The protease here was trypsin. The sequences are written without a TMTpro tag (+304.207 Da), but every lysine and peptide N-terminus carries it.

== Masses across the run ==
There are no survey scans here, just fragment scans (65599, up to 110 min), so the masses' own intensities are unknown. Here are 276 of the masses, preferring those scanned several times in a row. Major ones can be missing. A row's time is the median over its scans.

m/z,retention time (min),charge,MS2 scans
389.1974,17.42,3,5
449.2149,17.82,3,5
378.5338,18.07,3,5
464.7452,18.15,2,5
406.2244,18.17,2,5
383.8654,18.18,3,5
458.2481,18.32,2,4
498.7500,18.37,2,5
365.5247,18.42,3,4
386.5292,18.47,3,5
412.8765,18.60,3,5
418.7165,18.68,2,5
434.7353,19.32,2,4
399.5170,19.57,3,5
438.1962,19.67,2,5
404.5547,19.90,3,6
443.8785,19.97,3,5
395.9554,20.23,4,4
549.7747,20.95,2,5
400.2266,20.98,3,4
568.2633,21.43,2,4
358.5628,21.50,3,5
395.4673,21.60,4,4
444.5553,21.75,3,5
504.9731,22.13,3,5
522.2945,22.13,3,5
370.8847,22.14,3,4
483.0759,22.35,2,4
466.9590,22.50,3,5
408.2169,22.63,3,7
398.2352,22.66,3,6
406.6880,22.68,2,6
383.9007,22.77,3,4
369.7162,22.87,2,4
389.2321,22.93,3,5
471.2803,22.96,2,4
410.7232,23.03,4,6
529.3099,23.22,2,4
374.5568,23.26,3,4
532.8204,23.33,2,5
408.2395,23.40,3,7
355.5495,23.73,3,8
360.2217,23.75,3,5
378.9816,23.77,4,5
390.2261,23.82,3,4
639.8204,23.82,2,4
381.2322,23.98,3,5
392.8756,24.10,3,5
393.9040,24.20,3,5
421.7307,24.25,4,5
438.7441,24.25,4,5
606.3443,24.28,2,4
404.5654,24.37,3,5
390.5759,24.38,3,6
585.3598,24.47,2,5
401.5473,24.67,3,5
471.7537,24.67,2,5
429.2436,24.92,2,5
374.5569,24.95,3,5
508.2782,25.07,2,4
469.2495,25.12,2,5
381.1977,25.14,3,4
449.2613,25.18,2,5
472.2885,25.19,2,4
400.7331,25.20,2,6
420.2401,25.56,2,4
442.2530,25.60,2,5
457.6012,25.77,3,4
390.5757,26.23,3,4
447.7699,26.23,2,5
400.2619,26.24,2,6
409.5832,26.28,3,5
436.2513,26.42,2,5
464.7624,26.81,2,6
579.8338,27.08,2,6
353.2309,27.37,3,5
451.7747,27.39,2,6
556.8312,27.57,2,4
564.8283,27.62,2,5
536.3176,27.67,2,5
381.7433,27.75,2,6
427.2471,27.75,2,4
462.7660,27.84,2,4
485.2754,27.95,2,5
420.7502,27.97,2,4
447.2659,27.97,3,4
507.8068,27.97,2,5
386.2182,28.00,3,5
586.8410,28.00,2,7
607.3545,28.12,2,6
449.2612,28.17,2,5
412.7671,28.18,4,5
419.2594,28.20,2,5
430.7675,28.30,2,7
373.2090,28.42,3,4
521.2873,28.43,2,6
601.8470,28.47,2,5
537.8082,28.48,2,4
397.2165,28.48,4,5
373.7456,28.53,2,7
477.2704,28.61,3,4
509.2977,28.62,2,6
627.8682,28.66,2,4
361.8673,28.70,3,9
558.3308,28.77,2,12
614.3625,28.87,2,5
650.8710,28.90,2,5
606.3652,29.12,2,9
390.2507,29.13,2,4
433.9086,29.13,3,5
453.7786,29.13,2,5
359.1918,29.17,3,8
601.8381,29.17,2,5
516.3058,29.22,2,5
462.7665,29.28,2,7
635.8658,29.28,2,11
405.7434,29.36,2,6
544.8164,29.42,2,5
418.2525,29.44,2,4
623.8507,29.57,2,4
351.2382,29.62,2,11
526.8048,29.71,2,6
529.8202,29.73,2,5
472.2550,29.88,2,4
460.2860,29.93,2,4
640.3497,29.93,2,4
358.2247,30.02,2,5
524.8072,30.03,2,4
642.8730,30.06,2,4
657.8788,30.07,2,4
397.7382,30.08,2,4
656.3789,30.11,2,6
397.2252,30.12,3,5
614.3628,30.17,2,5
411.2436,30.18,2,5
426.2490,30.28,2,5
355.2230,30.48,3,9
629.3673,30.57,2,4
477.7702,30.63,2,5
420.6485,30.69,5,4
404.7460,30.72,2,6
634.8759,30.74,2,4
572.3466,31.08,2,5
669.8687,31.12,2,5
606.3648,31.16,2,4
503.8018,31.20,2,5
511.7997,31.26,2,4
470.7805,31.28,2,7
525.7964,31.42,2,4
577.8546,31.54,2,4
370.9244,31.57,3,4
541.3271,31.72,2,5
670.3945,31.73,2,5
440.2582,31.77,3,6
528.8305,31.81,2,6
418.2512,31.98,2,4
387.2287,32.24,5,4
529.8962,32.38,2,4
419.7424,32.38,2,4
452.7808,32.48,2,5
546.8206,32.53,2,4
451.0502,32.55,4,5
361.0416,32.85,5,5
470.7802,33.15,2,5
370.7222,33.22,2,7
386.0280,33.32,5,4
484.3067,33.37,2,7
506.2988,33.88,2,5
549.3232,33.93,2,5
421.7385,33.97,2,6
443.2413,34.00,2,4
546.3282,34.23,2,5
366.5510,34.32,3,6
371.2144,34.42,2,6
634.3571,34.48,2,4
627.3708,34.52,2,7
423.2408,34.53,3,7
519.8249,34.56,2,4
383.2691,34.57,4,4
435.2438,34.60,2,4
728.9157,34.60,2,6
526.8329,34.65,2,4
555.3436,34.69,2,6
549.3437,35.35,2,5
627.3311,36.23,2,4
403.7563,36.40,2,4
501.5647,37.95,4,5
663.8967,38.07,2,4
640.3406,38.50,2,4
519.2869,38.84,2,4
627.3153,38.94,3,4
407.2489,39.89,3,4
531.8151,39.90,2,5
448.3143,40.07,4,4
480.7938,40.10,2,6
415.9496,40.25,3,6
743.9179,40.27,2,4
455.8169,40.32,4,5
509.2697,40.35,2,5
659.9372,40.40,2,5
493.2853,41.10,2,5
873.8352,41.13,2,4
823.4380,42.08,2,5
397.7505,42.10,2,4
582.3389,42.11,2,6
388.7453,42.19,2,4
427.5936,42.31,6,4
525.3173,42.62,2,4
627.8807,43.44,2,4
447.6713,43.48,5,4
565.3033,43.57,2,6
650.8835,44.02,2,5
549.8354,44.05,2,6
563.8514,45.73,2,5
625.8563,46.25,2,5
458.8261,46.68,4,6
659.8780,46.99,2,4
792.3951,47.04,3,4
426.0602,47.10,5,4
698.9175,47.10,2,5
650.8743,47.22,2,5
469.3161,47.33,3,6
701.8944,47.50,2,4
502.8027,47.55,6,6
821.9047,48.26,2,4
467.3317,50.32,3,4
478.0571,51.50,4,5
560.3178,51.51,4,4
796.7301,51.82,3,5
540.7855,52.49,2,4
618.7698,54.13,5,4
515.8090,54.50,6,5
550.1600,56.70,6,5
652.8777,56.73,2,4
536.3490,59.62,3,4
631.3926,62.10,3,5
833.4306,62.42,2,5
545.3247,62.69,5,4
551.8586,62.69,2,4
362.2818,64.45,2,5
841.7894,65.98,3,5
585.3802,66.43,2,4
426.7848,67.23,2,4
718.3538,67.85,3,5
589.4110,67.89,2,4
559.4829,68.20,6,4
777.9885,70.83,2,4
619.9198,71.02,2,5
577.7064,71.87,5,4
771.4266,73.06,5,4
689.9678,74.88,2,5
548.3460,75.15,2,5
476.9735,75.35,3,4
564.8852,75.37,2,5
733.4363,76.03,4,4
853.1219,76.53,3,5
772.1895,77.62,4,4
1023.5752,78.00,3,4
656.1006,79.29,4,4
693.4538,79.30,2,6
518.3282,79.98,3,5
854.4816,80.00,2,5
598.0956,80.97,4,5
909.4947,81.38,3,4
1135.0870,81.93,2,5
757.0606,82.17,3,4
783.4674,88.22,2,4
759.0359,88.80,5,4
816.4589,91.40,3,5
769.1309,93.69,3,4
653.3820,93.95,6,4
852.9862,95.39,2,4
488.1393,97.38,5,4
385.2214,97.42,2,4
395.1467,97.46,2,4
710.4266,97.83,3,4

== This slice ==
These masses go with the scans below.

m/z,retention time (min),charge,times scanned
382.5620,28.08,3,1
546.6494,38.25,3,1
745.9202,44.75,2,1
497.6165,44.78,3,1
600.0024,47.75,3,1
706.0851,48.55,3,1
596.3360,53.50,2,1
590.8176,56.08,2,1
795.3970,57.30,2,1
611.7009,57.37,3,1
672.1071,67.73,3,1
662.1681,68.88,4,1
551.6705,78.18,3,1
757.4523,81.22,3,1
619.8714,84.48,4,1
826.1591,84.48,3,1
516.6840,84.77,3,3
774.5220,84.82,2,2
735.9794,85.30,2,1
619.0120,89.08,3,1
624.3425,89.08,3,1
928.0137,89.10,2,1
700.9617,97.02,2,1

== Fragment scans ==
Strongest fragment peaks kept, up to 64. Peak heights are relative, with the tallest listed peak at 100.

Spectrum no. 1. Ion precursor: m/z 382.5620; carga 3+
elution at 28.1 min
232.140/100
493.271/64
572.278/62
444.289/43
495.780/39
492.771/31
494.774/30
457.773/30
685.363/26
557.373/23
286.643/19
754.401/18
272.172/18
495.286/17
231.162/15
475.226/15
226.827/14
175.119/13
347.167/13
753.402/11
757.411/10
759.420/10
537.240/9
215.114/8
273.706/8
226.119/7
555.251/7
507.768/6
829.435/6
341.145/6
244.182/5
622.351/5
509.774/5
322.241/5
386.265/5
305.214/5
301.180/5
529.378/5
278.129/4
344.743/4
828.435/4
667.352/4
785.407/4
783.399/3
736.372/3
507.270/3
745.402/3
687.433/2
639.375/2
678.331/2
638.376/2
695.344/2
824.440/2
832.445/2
Fragment ions:
175.119  y1 +R
232.140  y2 +G
347.167  y3 +D
475.226  y4 +Q
572.278  y5 +P
286.643  y5²⁺
685.363  y6 +L
231.162  b1²⁺ +R
457.773  b5²⁺
215.114  y2-NH3
555.251  y5-NH3
278.129  y5-NH3²⁺
667.352  y6-H2O
557.373  b2-NH3
226.119  internal PQ
341.145  internal PQD
305.214  whole tag
Top hit: RLPQDGR
Reliability: 85%
Alternative assignments: RIPQDGR (prob. 10%)
I/L variants: identical fragment masses.

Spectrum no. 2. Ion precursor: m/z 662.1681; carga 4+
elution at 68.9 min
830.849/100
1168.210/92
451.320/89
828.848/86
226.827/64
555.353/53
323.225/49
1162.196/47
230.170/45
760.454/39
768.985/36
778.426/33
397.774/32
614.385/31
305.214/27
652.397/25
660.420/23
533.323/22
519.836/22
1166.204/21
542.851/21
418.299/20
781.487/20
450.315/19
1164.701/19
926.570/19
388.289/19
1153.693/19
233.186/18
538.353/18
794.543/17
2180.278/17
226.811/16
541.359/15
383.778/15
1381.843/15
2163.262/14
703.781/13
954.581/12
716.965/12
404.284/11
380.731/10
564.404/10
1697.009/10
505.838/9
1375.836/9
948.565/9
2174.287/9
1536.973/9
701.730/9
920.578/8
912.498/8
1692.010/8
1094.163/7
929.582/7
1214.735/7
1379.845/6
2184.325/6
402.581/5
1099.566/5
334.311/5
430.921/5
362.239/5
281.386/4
Fragment ions:
451.320  y1 +K
538.353  y2 +S
652.397  y3 +N
542.851  y4²⁺ +K
1536.973  y8
768.985  y8²⁺
926.570  y11²⁺ +PFA
362.239  b1 +G
794.543  b2 +K
397.774  b2²⁺
519.836  b4²⁺ +PF
555.353  b5²⁺ +A
660.420  b7²⁺ +PL
716.965  b8²⁺ +L
781.487  b9²⁺ +E
305.214  whole tag
Top hit: GKPFAPLLEKNSK
Reliability: 99%

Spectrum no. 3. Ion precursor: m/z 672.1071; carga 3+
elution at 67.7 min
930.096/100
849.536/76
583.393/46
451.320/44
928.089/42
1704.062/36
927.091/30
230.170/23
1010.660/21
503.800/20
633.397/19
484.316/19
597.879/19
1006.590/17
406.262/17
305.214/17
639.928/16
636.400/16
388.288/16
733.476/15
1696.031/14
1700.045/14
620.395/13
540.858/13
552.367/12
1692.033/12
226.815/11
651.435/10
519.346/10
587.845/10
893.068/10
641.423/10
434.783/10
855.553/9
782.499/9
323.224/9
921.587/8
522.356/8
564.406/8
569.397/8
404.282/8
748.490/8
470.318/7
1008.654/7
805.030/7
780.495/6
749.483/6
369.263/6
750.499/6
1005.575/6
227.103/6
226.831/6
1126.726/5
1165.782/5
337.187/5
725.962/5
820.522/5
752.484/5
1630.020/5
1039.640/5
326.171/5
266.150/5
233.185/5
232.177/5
Fragment ions:
451.320  y1 +K
564.406  y2 +L
651.435  y3 +S
752.484  y4 +T
849.536  y5 +P
641.423  y6²⁺ +K
748.490  y8²⁺ +TL
805.030  y9²⁺ +L
406.262  b1 +T
519.346  b2 +L
620.395  b3 +T
733.476  b4 +L
1165.782  b5 +K
583.393  b5²⁺
725.962  b8²⁺ +PTS
782.499  b9²⁺ +L
305.214  whole tag
Top hit: TLTLKPTSLK
Reliability: 99%

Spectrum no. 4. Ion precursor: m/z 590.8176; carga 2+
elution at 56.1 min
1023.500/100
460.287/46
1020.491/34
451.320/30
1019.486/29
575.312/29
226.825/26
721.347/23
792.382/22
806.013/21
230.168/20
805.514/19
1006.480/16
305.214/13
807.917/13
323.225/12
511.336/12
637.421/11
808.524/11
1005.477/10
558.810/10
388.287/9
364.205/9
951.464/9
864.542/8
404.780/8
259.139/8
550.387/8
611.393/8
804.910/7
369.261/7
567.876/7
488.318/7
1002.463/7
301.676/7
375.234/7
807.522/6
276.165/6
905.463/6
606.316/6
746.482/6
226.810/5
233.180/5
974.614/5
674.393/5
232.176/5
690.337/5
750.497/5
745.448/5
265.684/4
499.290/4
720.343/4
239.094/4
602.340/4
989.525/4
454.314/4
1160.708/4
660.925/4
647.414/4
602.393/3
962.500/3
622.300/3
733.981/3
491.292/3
Fragment ions:
276.165  y2 +TR
460.287  y4 +AI
575.312  y5 +D
690.337  y6 +D
491.292  b1 +W
606.316  b2 +D
721.347  b3 +D
792.382  b4 +A
905.463  b5 +I
259.139  y2-NH3
305.214  whole tag
Top hit: WDDAITR
Reliability: 98%

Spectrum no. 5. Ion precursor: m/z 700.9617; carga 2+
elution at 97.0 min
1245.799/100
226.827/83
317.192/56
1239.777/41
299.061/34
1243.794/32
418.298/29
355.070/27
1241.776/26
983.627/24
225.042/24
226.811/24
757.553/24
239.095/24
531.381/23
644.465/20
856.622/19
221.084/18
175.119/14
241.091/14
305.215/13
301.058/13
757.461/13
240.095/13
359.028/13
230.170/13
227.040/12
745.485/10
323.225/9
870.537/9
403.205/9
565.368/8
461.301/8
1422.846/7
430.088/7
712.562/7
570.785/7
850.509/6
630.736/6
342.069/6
Fragment ions:
175.119  y1 +R
317.192  y3 +AA
757.461  y7
870.537  y8 +L
983.627  y9 +I
418.298  b1 +L
531.381  b2 +I
644.465  b3 +L
757.553  b4 +L
856.622  b5 +V
305.215  whole tag
Top hit: LILLVLDAAR
Reliability: 99%

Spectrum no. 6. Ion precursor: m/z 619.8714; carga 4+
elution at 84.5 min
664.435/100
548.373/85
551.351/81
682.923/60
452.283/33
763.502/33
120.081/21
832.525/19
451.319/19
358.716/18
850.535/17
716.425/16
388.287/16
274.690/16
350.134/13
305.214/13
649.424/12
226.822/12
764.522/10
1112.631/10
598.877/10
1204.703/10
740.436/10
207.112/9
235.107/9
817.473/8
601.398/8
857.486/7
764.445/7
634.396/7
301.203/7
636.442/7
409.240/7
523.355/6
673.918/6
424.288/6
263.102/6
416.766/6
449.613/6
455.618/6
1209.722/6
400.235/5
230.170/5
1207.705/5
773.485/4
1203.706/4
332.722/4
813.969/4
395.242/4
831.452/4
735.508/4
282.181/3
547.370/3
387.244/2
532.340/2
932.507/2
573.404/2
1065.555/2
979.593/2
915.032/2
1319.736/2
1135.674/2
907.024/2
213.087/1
Fragment ions:
451.319  y1 +K
548.373  y2 +P
274.690  y2²⁺
649.424  y3 +T
764.445  y4 +D
598.877  y5²⁺ +K
634.396  y6²⁺ +A
682.923  y7²⁺ +P
455.618  y7³⁺
740.436  y8²⁺ +D
813.969  y9²⁺ +F
857.486  y10²⁺ +S
907.024  y11²⁺ +V
452.283  b1 +F
551.351  b2 +V
664.435  b3 +L
763.502  b4 +V
850.535  b5 +S
1112.631  b7 +FD
673.918  y7-H2O²⁺
832.525  b5-H2O
979.593  b6-H2O
424.288  a1
523.355  a2
636.442  a3
735.508  a4
207.112  internal SF-CO
213.087  internal DP
235.107  internal SF
263.102  internal FD
350.134  internal SFD
601.398  internal PAK
716.425  internal DPAK
817.473  internal PAKDT
120.081  imm. F
305.214  whole tag
Top hit: FVLVSFDPAKDTPK
Reliability: 99%

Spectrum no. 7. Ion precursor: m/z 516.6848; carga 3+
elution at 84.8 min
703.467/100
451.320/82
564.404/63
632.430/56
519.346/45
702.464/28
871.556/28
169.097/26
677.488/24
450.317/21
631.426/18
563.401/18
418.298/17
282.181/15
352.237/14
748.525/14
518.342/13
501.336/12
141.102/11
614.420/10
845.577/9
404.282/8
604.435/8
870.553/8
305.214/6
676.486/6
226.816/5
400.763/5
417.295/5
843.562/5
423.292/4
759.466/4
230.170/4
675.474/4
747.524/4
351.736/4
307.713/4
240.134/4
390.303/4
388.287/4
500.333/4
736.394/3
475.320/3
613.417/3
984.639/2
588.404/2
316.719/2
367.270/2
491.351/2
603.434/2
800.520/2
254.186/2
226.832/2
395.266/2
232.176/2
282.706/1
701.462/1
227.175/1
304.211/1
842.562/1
Fragment ions:
451.320  y1 +K
564.404  y2 +L
282.706  y2²⁺
677.488  y3 +L
748.525  y4 +A
845.577  y5 +P
423.292  y5²⁺
418.298  b1 +L
519.346  b2 +T
632.430  b3 +I
703.467  b4 +A
800.520  b5 +P
871.556  b6 +A
984.639  b7 +L
501.336  b2-H2O
614.420  b3-H2O
390.303  a1
491.351  a2
604.435  a3
675.474  a4
843.562  a6
141.102  internal AP-CO
169.097  internal AP
227.175  internal LL
240.134  internal APA
282.181  internal IAP
395.266  internal PALL
305.214  whole tag
Top hit: LTIAPALLK
Reliability: 99%

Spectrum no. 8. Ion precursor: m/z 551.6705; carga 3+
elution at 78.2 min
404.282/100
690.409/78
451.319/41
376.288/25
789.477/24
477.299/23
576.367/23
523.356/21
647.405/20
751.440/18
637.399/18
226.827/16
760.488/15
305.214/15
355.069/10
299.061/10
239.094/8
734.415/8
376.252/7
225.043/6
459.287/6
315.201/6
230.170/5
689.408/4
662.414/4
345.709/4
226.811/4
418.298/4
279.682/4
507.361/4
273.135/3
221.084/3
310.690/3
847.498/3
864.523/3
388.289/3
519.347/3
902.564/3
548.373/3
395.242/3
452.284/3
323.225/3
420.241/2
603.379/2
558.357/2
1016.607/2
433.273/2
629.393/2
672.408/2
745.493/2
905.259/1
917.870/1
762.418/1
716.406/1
Fragment ions:
451.319  y1 +K
637.399  y2 +W
751.440  y3 +N
864.523  y4 +L
376.252  b1 +A
477.299  b2 +T
576.367  b3 +V
690.409  b4 +N
789.477  b5 +V
902.564  b6 +L
1016.607  b7 +N
310.690  y2-NH3²⁺
734.415  y3-NH3
847.498  y4-NH3
459.287  b2-H2O
558.357  b3-H2O
548.373  a3
662.414  a4
305.214  whole tag
Top hit: ATVNVLNWK
Reliability: 99%

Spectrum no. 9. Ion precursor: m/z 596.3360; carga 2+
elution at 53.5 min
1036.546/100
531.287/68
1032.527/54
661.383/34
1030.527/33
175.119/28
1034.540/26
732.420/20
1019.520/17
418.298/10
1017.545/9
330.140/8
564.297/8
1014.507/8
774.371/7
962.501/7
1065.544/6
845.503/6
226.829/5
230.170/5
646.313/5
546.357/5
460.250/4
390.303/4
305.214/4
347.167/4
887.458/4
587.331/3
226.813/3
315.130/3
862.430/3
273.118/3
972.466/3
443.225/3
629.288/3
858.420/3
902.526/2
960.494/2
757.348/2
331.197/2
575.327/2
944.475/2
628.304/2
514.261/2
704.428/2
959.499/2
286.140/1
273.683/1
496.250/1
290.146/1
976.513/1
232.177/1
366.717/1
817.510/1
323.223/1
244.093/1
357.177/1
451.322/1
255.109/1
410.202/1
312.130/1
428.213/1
Fragment ions:
175.119  y1 +R
290.146  y2 +D
347.167  y3 +G
460.250  y4 +L
531.287  y5 +A
646.313  y6 +D
774.371  y7 +Q
418.298  b1 +L
546.357  b2 +Q
661.383  b3 +D
732.420  b4 +A
845.503  b5 +L
902.526  b6 +G
1017.545  b7 +D
273.118  y2-NH3
330.140  y3-NH3
443.225  y4-NH3
514.261  y5-NH3
628.304  y6-H2O
629.288  y6-NH3
757.348  y7-NH3
390.303  a1
704.428  a4
817.510  a5
587.331  prec-H2O²⁺
244.093  internal QD
286.140  internal LGD
315.130  internal QDA
357.177  internal DALG
428.213  internal QDAL
305.214  whole tag
Top hit: LQDALGDR
Reliability: 99%

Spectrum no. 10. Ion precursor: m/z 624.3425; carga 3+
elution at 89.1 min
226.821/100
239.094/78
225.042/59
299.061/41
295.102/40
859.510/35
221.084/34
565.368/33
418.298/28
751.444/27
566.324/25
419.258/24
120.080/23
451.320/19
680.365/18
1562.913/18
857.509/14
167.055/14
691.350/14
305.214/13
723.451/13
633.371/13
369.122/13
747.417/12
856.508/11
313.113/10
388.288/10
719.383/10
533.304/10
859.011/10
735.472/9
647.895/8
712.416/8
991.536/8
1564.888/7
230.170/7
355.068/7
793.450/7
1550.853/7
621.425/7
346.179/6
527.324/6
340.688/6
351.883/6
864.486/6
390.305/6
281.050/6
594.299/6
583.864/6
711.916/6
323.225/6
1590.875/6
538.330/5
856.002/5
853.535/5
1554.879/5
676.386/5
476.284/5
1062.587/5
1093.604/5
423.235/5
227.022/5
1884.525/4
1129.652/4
Fragment ions:
423.235  y3 +FTR
633.371  y5 +PI
747.417  y6 +N
419.258  b1 +N
566.324  b2 +F
680.365  b3 +N
793.450  b4 +L
864.486  b5 +A
538.330  a2
120.080  imm. F
305.214  whole tag
Top hit: NFNLAM(+15.99)INPIFTR
Reliability: 90%

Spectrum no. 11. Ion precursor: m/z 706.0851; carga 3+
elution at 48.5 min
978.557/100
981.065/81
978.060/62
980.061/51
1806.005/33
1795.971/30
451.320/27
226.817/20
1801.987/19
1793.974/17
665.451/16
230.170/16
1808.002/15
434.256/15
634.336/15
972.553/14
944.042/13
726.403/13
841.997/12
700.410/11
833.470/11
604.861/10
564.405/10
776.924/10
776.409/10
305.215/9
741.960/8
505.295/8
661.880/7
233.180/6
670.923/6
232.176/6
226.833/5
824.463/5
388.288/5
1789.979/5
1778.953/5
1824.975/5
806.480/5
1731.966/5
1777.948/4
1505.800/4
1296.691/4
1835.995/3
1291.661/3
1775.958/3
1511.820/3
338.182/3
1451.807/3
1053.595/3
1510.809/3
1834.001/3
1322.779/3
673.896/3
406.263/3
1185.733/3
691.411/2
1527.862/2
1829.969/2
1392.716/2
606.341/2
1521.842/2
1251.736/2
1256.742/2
Fragment ions:
451.320  y1 +K
564.405  y2 +L
665.451  y3 +T
670.923  y6²⁺ +KNE
741.960  y8²⁺ +AA
806.480  y9²⁺ +E
841.997  y10²⁺ +A
434.256  b1 +E
505.295  b2 +A
634.336  b3 +E
776.409  b5 +AA
604.861  b6²⁺ +K
661.880  b7²⁺ +N
1451.807  b8 +E
726.403  b8²⁺
776.924  b9²⁺ +T
833.470  b10²⁺ +L
824.463  b10-H2O²⁺
406.263  a1
606.341  a3
700.410  prec-NH3³⁺
305.215  whole tag
Top hit: EAEAAKNETLK
Reliability: 99%

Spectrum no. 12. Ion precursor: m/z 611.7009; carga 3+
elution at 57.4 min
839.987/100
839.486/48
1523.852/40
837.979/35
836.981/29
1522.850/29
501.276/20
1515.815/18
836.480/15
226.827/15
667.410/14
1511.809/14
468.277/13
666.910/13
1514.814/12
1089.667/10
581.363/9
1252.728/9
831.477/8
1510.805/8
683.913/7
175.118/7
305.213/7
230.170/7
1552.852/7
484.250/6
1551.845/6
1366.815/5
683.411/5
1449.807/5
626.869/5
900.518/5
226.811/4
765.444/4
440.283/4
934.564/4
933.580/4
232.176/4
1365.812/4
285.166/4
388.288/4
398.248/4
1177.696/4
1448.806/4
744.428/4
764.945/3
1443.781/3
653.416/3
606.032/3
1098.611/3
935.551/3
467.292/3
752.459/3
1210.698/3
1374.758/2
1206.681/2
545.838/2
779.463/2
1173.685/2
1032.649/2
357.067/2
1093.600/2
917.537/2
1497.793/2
Fragment ions:
175.118  y1 +R
501.276  y5
933.580  y6 +K
467.292  y6²⁺
1032.649  y7 +V
1089.667  y8 +G
1252.728  y9 +Y
626.869  y9²⁺
1365.812  y10 +L
683.411  y10²⁺
468.277  b1 +Y
581.363  b2 +L
744.428  b3 +Y
900.518  b5 +GV
666.910  b6²⁺ +K
779.463  b9²⁺ +PGA
484.250  y5-NH3
440.283  a1
752.459  internal YGVK
305.213  whole tag
667.410  b6²⁺ 13C
683.913  y10²⁺ 13C
1366.815  y10 13C
Top hit: YLYGVKPGATR
Reliability: 99%

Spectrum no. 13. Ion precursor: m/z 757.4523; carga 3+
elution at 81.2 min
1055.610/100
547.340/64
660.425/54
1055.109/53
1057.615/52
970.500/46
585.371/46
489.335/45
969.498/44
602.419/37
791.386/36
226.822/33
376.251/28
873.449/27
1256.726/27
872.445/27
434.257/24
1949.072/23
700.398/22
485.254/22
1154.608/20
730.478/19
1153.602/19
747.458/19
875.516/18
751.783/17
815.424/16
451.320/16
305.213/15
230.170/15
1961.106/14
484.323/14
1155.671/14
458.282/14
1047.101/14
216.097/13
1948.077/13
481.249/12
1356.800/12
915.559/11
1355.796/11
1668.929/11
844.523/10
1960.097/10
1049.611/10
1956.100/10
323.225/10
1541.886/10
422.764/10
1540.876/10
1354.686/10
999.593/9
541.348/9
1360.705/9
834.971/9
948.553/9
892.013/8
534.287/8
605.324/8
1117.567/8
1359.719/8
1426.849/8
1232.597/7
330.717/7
Fragment ions:
999.593  y6
1155.671  y8 +GV
1256.726  y9 +T
1355.796  y10 +V
1540.876  y12 +NA
1668.929  y13 +Q
834.971  y13²⁺
376.251  b1 +A
489.335  b2 +L
602.419  b3 +I
730.478  b4 +Q
844.523  b5 +N
915.559  b6 +A
751.783  prec-NH3³⁺
305.213  whole tag
1356.800  y10 13C
1541.886  y12 13C
Top hit: ALIQNAVTGVTKGFSR
Reliability: 99%
Further peaks fit a co-eluting peptide: ELLSQYDFPGDDTPIVR, 3+, precursor 757.06. Ions: y4 484.323, b2 547.340, y5 585.371, b3 660.425, y6 700.398, b4 747.458, y7 815.424, y8 872.445, b5 875.516, y9 969.498, b7 1153.602

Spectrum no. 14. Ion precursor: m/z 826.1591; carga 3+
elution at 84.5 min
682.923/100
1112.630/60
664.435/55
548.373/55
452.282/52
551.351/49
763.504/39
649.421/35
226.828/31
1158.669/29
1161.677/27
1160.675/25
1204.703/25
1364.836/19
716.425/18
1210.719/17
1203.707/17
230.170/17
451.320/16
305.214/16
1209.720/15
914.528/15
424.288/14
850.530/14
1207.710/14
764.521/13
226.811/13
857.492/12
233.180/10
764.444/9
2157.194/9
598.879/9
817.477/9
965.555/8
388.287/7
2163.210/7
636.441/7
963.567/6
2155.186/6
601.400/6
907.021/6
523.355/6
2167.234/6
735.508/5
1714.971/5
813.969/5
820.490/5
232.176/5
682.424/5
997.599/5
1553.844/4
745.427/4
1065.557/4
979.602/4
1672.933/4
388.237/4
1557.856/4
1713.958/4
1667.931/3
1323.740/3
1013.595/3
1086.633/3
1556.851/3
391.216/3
Same neutral mass as scan 6, in a different charge state and at about the same time. Recurring here: scan 6's y2, y3, y4, y5²⁺, y7²⁺, y9²⁺, y10²⁺ and y11²⁺.
Fragment ions:
451.320  y1 +K
548.373  y2 +P
649.421  y3 +T
764.444  y4 +D
598.879  y5²⁺ +K
1364.836  y7 +PA
682.923  y7²⁺
813.969  y9²⁺ +FD
1713.958  y10 +S
857.492  y10²⁺
907.021  y11²⁺ +V
963.567  y12²⁺ +L
452.282  b1 +F
551.351  b2 +V
664.435  b3 +L
763.504  b4 +V
850.530  b5 +S
997.599  b6 +F
1112.630  b7 +D
914.528  b11²⁺
979.602  b6-H2O
424.288  a1
523.355  a2
636.441  a3
735.508  a4
820.490  prec-NH3³⁺
601.400  internal PAK
716.425  internal DPAK
817.477  internal PAKDT
305.214  whole tag
1714.971  y10 13C
Top hit: FVLVSFDPAKDTPK
Reliability: 99%

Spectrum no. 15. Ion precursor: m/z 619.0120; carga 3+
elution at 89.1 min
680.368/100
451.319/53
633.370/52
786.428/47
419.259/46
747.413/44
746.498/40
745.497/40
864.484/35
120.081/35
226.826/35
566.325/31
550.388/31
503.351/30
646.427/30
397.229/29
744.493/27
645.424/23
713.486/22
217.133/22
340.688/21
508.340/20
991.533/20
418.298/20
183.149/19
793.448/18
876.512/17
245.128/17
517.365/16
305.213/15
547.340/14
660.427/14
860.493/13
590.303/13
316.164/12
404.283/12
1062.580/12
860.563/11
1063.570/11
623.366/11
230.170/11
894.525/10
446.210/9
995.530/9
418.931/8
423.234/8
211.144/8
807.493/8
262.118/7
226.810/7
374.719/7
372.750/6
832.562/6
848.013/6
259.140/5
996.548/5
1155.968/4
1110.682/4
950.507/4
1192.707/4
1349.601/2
Relative to scan 10, the neutral mass is about 15.99 Da lighter. Recurring here: that scan's b1, b2, b3, b4, b5, y3, y5 and y6.
Fragment ions:
423.234  y3 +FTR
633.370  y5 +PI
747.413  y6 +N
860.493  y7 +I
991.533  y8 +M
1062.580  y9 +A
419.259  b1 +N
566.325  b2 +F
680.368  b3 +N
793.448  b4 +L
864.484  b5 +A
995.530  b6 +M
259.140  y2-NH3
120.081  imm. F
305.213  whole tag
Top hit: NFNLAMINPIFTR
Reliability: 99%

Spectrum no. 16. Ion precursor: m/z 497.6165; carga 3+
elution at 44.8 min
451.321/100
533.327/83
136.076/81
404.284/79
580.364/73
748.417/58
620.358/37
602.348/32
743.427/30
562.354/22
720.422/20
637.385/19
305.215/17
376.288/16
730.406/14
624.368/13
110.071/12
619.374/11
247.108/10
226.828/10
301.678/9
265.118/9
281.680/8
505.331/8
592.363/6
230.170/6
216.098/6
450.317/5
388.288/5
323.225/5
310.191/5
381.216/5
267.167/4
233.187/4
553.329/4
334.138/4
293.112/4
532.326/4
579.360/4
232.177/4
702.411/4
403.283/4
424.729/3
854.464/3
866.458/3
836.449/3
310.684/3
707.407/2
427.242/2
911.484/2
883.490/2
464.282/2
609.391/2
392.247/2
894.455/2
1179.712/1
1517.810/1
Fragment ions:
451.321  y1 +K
580.364  y2 +E
743.427  y3 +Y
404.284  b1 +V
533.327  b2 +E
620.358  b3 +S
748.417  b4 +Q
911.484  b5 +Y
562.354  y2-H2O
281.680  y2-H2O²⁺
854.464  y4-NH3
427.242  y4-H2O²⁺
602.348  b3-H2O
730.406  b4-H2O
894.455  b5-NH3
376.288  a1
505.331  a2
592.363  a3
720.422  a4
883.490  a5
216.098  internal SQ
265.118  internal YE-CO
293.112  internal YE
136.076  imm. Y
305.215  whole tag
Top hit: VESQYEK
Reliability: 99%

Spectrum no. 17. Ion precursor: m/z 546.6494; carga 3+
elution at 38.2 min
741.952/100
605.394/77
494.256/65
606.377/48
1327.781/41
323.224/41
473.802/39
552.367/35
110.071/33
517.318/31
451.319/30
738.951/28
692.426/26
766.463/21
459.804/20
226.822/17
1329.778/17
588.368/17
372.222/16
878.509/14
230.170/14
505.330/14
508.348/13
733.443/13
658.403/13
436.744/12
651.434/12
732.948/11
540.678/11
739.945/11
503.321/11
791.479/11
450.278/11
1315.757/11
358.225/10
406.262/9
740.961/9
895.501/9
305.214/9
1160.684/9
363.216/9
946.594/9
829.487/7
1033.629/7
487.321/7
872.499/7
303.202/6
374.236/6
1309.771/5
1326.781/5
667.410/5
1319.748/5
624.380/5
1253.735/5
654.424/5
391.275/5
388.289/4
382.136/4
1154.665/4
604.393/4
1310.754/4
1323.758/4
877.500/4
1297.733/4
Fragment ions:
451.319  y1 +K
552.367  y2 +T
651.434  y3 +V
766.463  y4 +D
895.501  y5 +E
406.262  b1 +T
505.330  b2 +V
606.377  b3 +T
372.222  b4²⁺ +H
436.744  b5²⁺ +E
494.256  b6²⁺ +D
877.500  y5-H2O
487.321  b2-H2O
588.368  b3-H2O
363.216  b4-H2O²⁺
382.136  internal HED
110.071  imm. H
305.214  whole tag
Top hit: TVTHEDVTK
Reliability: 99%

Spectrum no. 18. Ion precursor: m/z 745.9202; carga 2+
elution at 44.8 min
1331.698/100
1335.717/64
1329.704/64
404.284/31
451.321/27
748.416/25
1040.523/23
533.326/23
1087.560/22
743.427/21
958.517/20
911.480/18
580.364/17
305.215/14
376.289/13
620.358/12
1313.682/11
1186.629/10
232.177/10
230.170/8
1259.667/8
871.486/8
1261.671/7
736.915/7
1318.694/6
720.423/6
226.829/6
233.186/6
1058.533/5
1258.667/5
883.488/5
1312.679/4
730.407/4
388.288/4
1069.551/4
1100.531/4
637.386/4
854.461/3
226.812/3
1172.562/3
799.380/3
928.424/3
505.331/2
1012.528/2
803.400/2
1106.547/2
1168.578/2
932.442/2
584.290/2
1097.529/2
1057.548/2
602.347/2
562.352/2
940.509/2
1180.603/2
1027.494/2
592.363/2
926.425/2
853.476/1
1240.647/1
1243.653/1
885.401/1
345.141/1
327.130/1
Same neutral mass as scan 16, at another charge and at about the same time. Shared peaks include that scan's b1, b2, b3, b4, b5, y1, y2 and y3.
Fragment ions:
451.321  y1 +K
580.364  y2 +E
743.427  y3 +Y
871.486  y4 +Q
958.517  y5 +S
1087.560  y6 +E
404.284  b1 +V
533.326  b2 +E
620.358  b3 +S
748.416  b4 +Q
911.480  b5 +Y
1040.523  b6 +E
562.352  y2-H2O
853.476  y4-H2O
854.461  y4-NH3
940.509  y5-H2O
1069.551  y6-H2O
602.347  b3-H2O
730.407  b4-H2O
376.289  a1
505.331  a2
592.363  a3
720.423  a4
883.488  a5
1012.528  a6
736.915  prec-H2O²⁺
327.130  internal ESQ-H2O
345.141  internal ESQ
305.215  whole tag
Top hit: VESQYEK
Reliability: 99%

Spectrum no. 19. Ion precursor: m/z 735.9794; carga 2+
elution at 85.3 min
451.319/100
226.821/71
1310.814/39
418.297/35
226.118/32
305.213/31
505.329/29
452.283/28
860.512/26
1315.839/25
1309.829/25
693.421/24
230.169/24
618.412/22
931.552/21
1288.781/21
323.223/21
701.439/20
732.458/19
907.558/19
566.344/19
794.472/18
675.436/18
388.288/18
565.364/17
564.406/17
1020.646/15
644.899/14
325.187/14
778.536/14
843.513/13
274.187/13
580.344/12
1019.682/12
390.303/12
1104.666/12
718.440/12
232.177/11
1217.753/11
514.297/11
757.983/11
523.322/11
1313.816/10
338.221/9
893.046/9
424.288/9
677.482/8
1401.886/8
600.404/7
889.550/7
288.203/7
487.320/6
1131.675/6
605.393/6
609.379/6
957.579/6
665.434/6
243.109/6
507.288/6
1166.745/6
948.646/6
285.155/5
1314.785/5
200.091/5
Fragment ions:
451.319  y1 +K
564.406  y2 +I
677.482  y3 +L
778.536  y4 +T
948.646  y6 +GL
1019.682  y7 +A
452.283  b1 +F
523.322  b2 +A
580.344  b3 +G
693.421  b4 +L
794.472  b5 +T
907.558  b6 +L
1020.646  b7 +I
889.550  b6-H2O
424.288  a1
665.434  a4
305.213  whole tag
Top hit: FAGLTLIK
Reliability: 99%

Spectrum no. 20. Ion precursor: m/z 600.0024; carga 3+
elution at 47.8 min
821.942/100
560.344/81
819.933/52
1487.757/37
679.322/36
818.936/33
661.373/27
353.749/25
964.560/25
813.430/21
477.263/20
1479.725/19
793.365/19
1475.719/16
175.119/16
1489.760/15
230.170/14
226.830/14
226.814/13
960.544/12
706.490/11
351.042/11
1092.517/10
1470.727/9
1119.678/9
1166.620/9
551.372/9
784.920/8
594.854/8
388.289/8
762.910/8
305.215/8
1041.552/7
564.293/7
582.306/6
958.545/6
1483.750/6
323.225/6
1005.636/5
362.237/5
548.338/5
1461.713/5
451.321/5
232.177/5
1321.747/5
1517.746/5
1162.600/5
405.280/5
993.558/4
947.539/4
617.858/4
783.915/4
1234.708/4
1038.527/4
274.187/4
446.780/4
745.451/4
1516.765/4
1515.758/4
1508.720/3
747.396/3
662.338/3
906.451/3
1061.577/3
Fragment ions:
175.119  y1 +R
274.187  y2 +V
706.490  y3 +K
353.749  y3²⁺
446.780  y5²⁺ +AD
1005.636  y6 +L
1119.678  y7 +N
560.344  y7²⁺
1234.708  y8 +N(+0.98)
617.858  y8²⁺
1321.747  y9 +S
661.373  y9²⁺
362.237  b1 +G
477.263  b2 +D
564.293  b3 +S
679.322  b4 +N(+0.98)
793.365  b5 +N
906.451  b6 +L
1092.517  b8 +AD
762.910  b9²⁺ +K
305.215  whole tag
Top hit: GDSN(+0.98)NLADKVR
Reliability: 99%

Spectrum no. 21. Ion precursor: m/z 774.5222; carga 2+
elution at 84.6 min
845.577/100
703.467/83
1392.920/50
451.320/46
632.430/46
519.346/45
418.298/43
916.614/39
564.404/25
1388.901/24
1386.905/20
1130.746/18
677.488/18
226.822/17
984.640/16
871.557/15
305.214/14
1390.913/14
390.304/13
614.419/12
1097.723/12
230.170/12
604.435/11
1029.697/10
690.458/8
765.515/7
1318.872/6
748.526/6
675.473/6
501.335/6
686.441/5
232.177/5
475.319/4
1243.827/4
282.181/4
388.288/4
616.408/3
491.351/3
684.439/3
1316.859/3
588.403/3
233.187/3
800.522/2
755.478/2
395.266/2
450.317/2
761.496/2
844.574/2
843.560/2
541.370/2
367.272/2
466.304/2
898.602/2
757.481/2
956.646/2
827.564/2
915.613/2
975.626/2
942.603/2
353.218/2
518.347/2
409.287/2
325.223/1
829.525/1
Same neutral mass as scan 7, at another charge and at about the same time. Shared peaks include that scan's b5, b6, b7, y1, y2, y3, y4 and y5.
Fragment ions:
451.320  y1 +K
564.404  y2 +L
677.488  y3 +L
748.526  y4 +A
845.577  y5 +P
916.614  y6 +A
1029.697  y7 +I
1130.746  y8 +T
418.298  b1 +L
519.346  b2 +T
632.430  b3 +I
703.467  b4 +A
800.522  b5 +P
871.557  b6 +A
984.640  b7 +L
1097.723  b8 +L
501.335  b2-H2O
614.419  b3-H2O
390.304  a1
491.351  a2
604.435  a3
675.473  a4
843.560  a6
956.646  a7
765.515  prec-H2O²⁺
282.181  internal IAP
353.218  internal IAPA
395.266  internal PALL
305.214  whole tag
Top hit: LTIAPALLK
Reliability: 99%

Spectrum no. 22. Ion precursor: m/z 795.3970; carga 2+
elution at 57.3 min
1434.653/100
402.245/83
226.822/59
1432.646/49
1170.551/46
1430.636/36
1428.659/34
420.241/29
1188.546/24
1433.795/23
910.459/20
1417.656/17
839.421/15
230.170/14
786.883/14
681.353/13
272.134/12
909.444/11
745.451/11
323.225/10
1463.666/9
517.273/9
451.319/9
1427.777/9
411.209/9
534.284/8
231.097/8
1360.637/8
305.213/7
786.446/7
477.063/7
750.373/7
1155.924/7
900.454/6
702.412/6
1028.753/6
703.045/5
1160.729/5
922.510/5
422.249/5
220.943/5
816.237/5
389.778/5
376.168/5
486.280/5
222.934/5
Fragment ions:
402.245  y3 +LNR
517.273  y4 +D
909.444  y8
1170.551  y10 +NF
420.241  b1 +D
534.284  b2 +N
681.353  b3 +F
839.421  b5 +SA
910.459  b6 +A
1188.546  b8 +YD
272.134  y2-NH3
750.373  b4-H2O
786.883  prec-NH3²⁺
305.213  whole tag
Top hit: DNFSAAYDLNR
Reliability: 99%

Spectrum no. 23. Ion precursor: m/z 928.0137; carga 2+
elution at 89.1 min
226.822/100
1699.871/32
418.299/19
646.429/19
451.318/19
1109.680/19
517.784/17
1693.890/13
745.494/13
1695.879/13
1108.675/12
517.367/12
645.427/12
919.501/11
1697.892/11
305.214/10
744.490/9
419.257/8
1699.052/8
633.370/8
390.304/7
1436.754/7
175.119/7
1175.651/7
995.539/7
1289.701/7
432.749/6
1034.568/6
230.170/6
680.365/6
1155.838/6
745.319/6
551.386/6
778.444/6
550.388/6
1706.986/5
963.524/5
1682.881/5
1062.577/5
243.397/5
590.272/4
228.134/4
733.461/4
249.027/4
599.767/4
Same neutral mass as scan 15, in a different charge state and at about the same time. Recurring here: that scan's b1, b3, b6, y5 and y9.
Fragment ions:
175.119  y1 +R
633.370  y5
1062.577  y9
1175.651  y10 +L
1289.701  y11 +N
1436.754  y12 +F
419.257  b1 +N
680.365  b3 +FN
995.539  b6 +LAM
919.501  prec-NH3²⁺
305.214  whole tag
Top hit: NFNLAMINPIFTR
Reliability: 90%

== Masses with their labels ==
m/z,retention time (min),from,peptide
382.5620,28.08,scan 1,RLPQDGR
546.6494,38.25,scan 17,TVTHEDVTK
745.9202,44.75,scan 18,VESQYEK
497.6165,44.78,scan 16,VESQYEK
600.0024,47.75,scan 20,GDSN(+0.98)NLADKVR
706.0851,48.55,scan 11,EAEAAKNETLK
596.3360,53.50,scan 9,LQDALGDR
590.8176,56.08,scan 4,WDDAITR
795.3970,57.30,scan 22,DNFSAAYDLNR
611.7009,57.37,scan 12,YLYGVKPGATR
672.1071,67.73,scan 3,TLTLKPTSLK
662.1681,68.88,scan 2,GKPFAPLLEKNSK
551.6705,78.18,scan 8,ATVNVLNWK
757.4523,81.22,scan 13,ALIQNAVTGVTKGFSR
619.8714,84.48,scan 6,FVLVSFDPAKDTPK
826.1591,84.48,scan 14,FVLVSFDPAKDTPK
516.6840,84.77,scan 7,LTIAPALLK
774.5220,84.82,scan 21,LTIAPALLK
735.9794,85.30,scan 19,FAGLTLIK
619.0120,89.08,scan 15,NFNLAMINPIFTR
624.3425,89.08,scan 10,NFNLAM(+15.99)INPIFTR
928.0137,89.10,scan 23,NFNLAMINPIFTR
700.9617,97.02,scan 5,LILLVLDAAR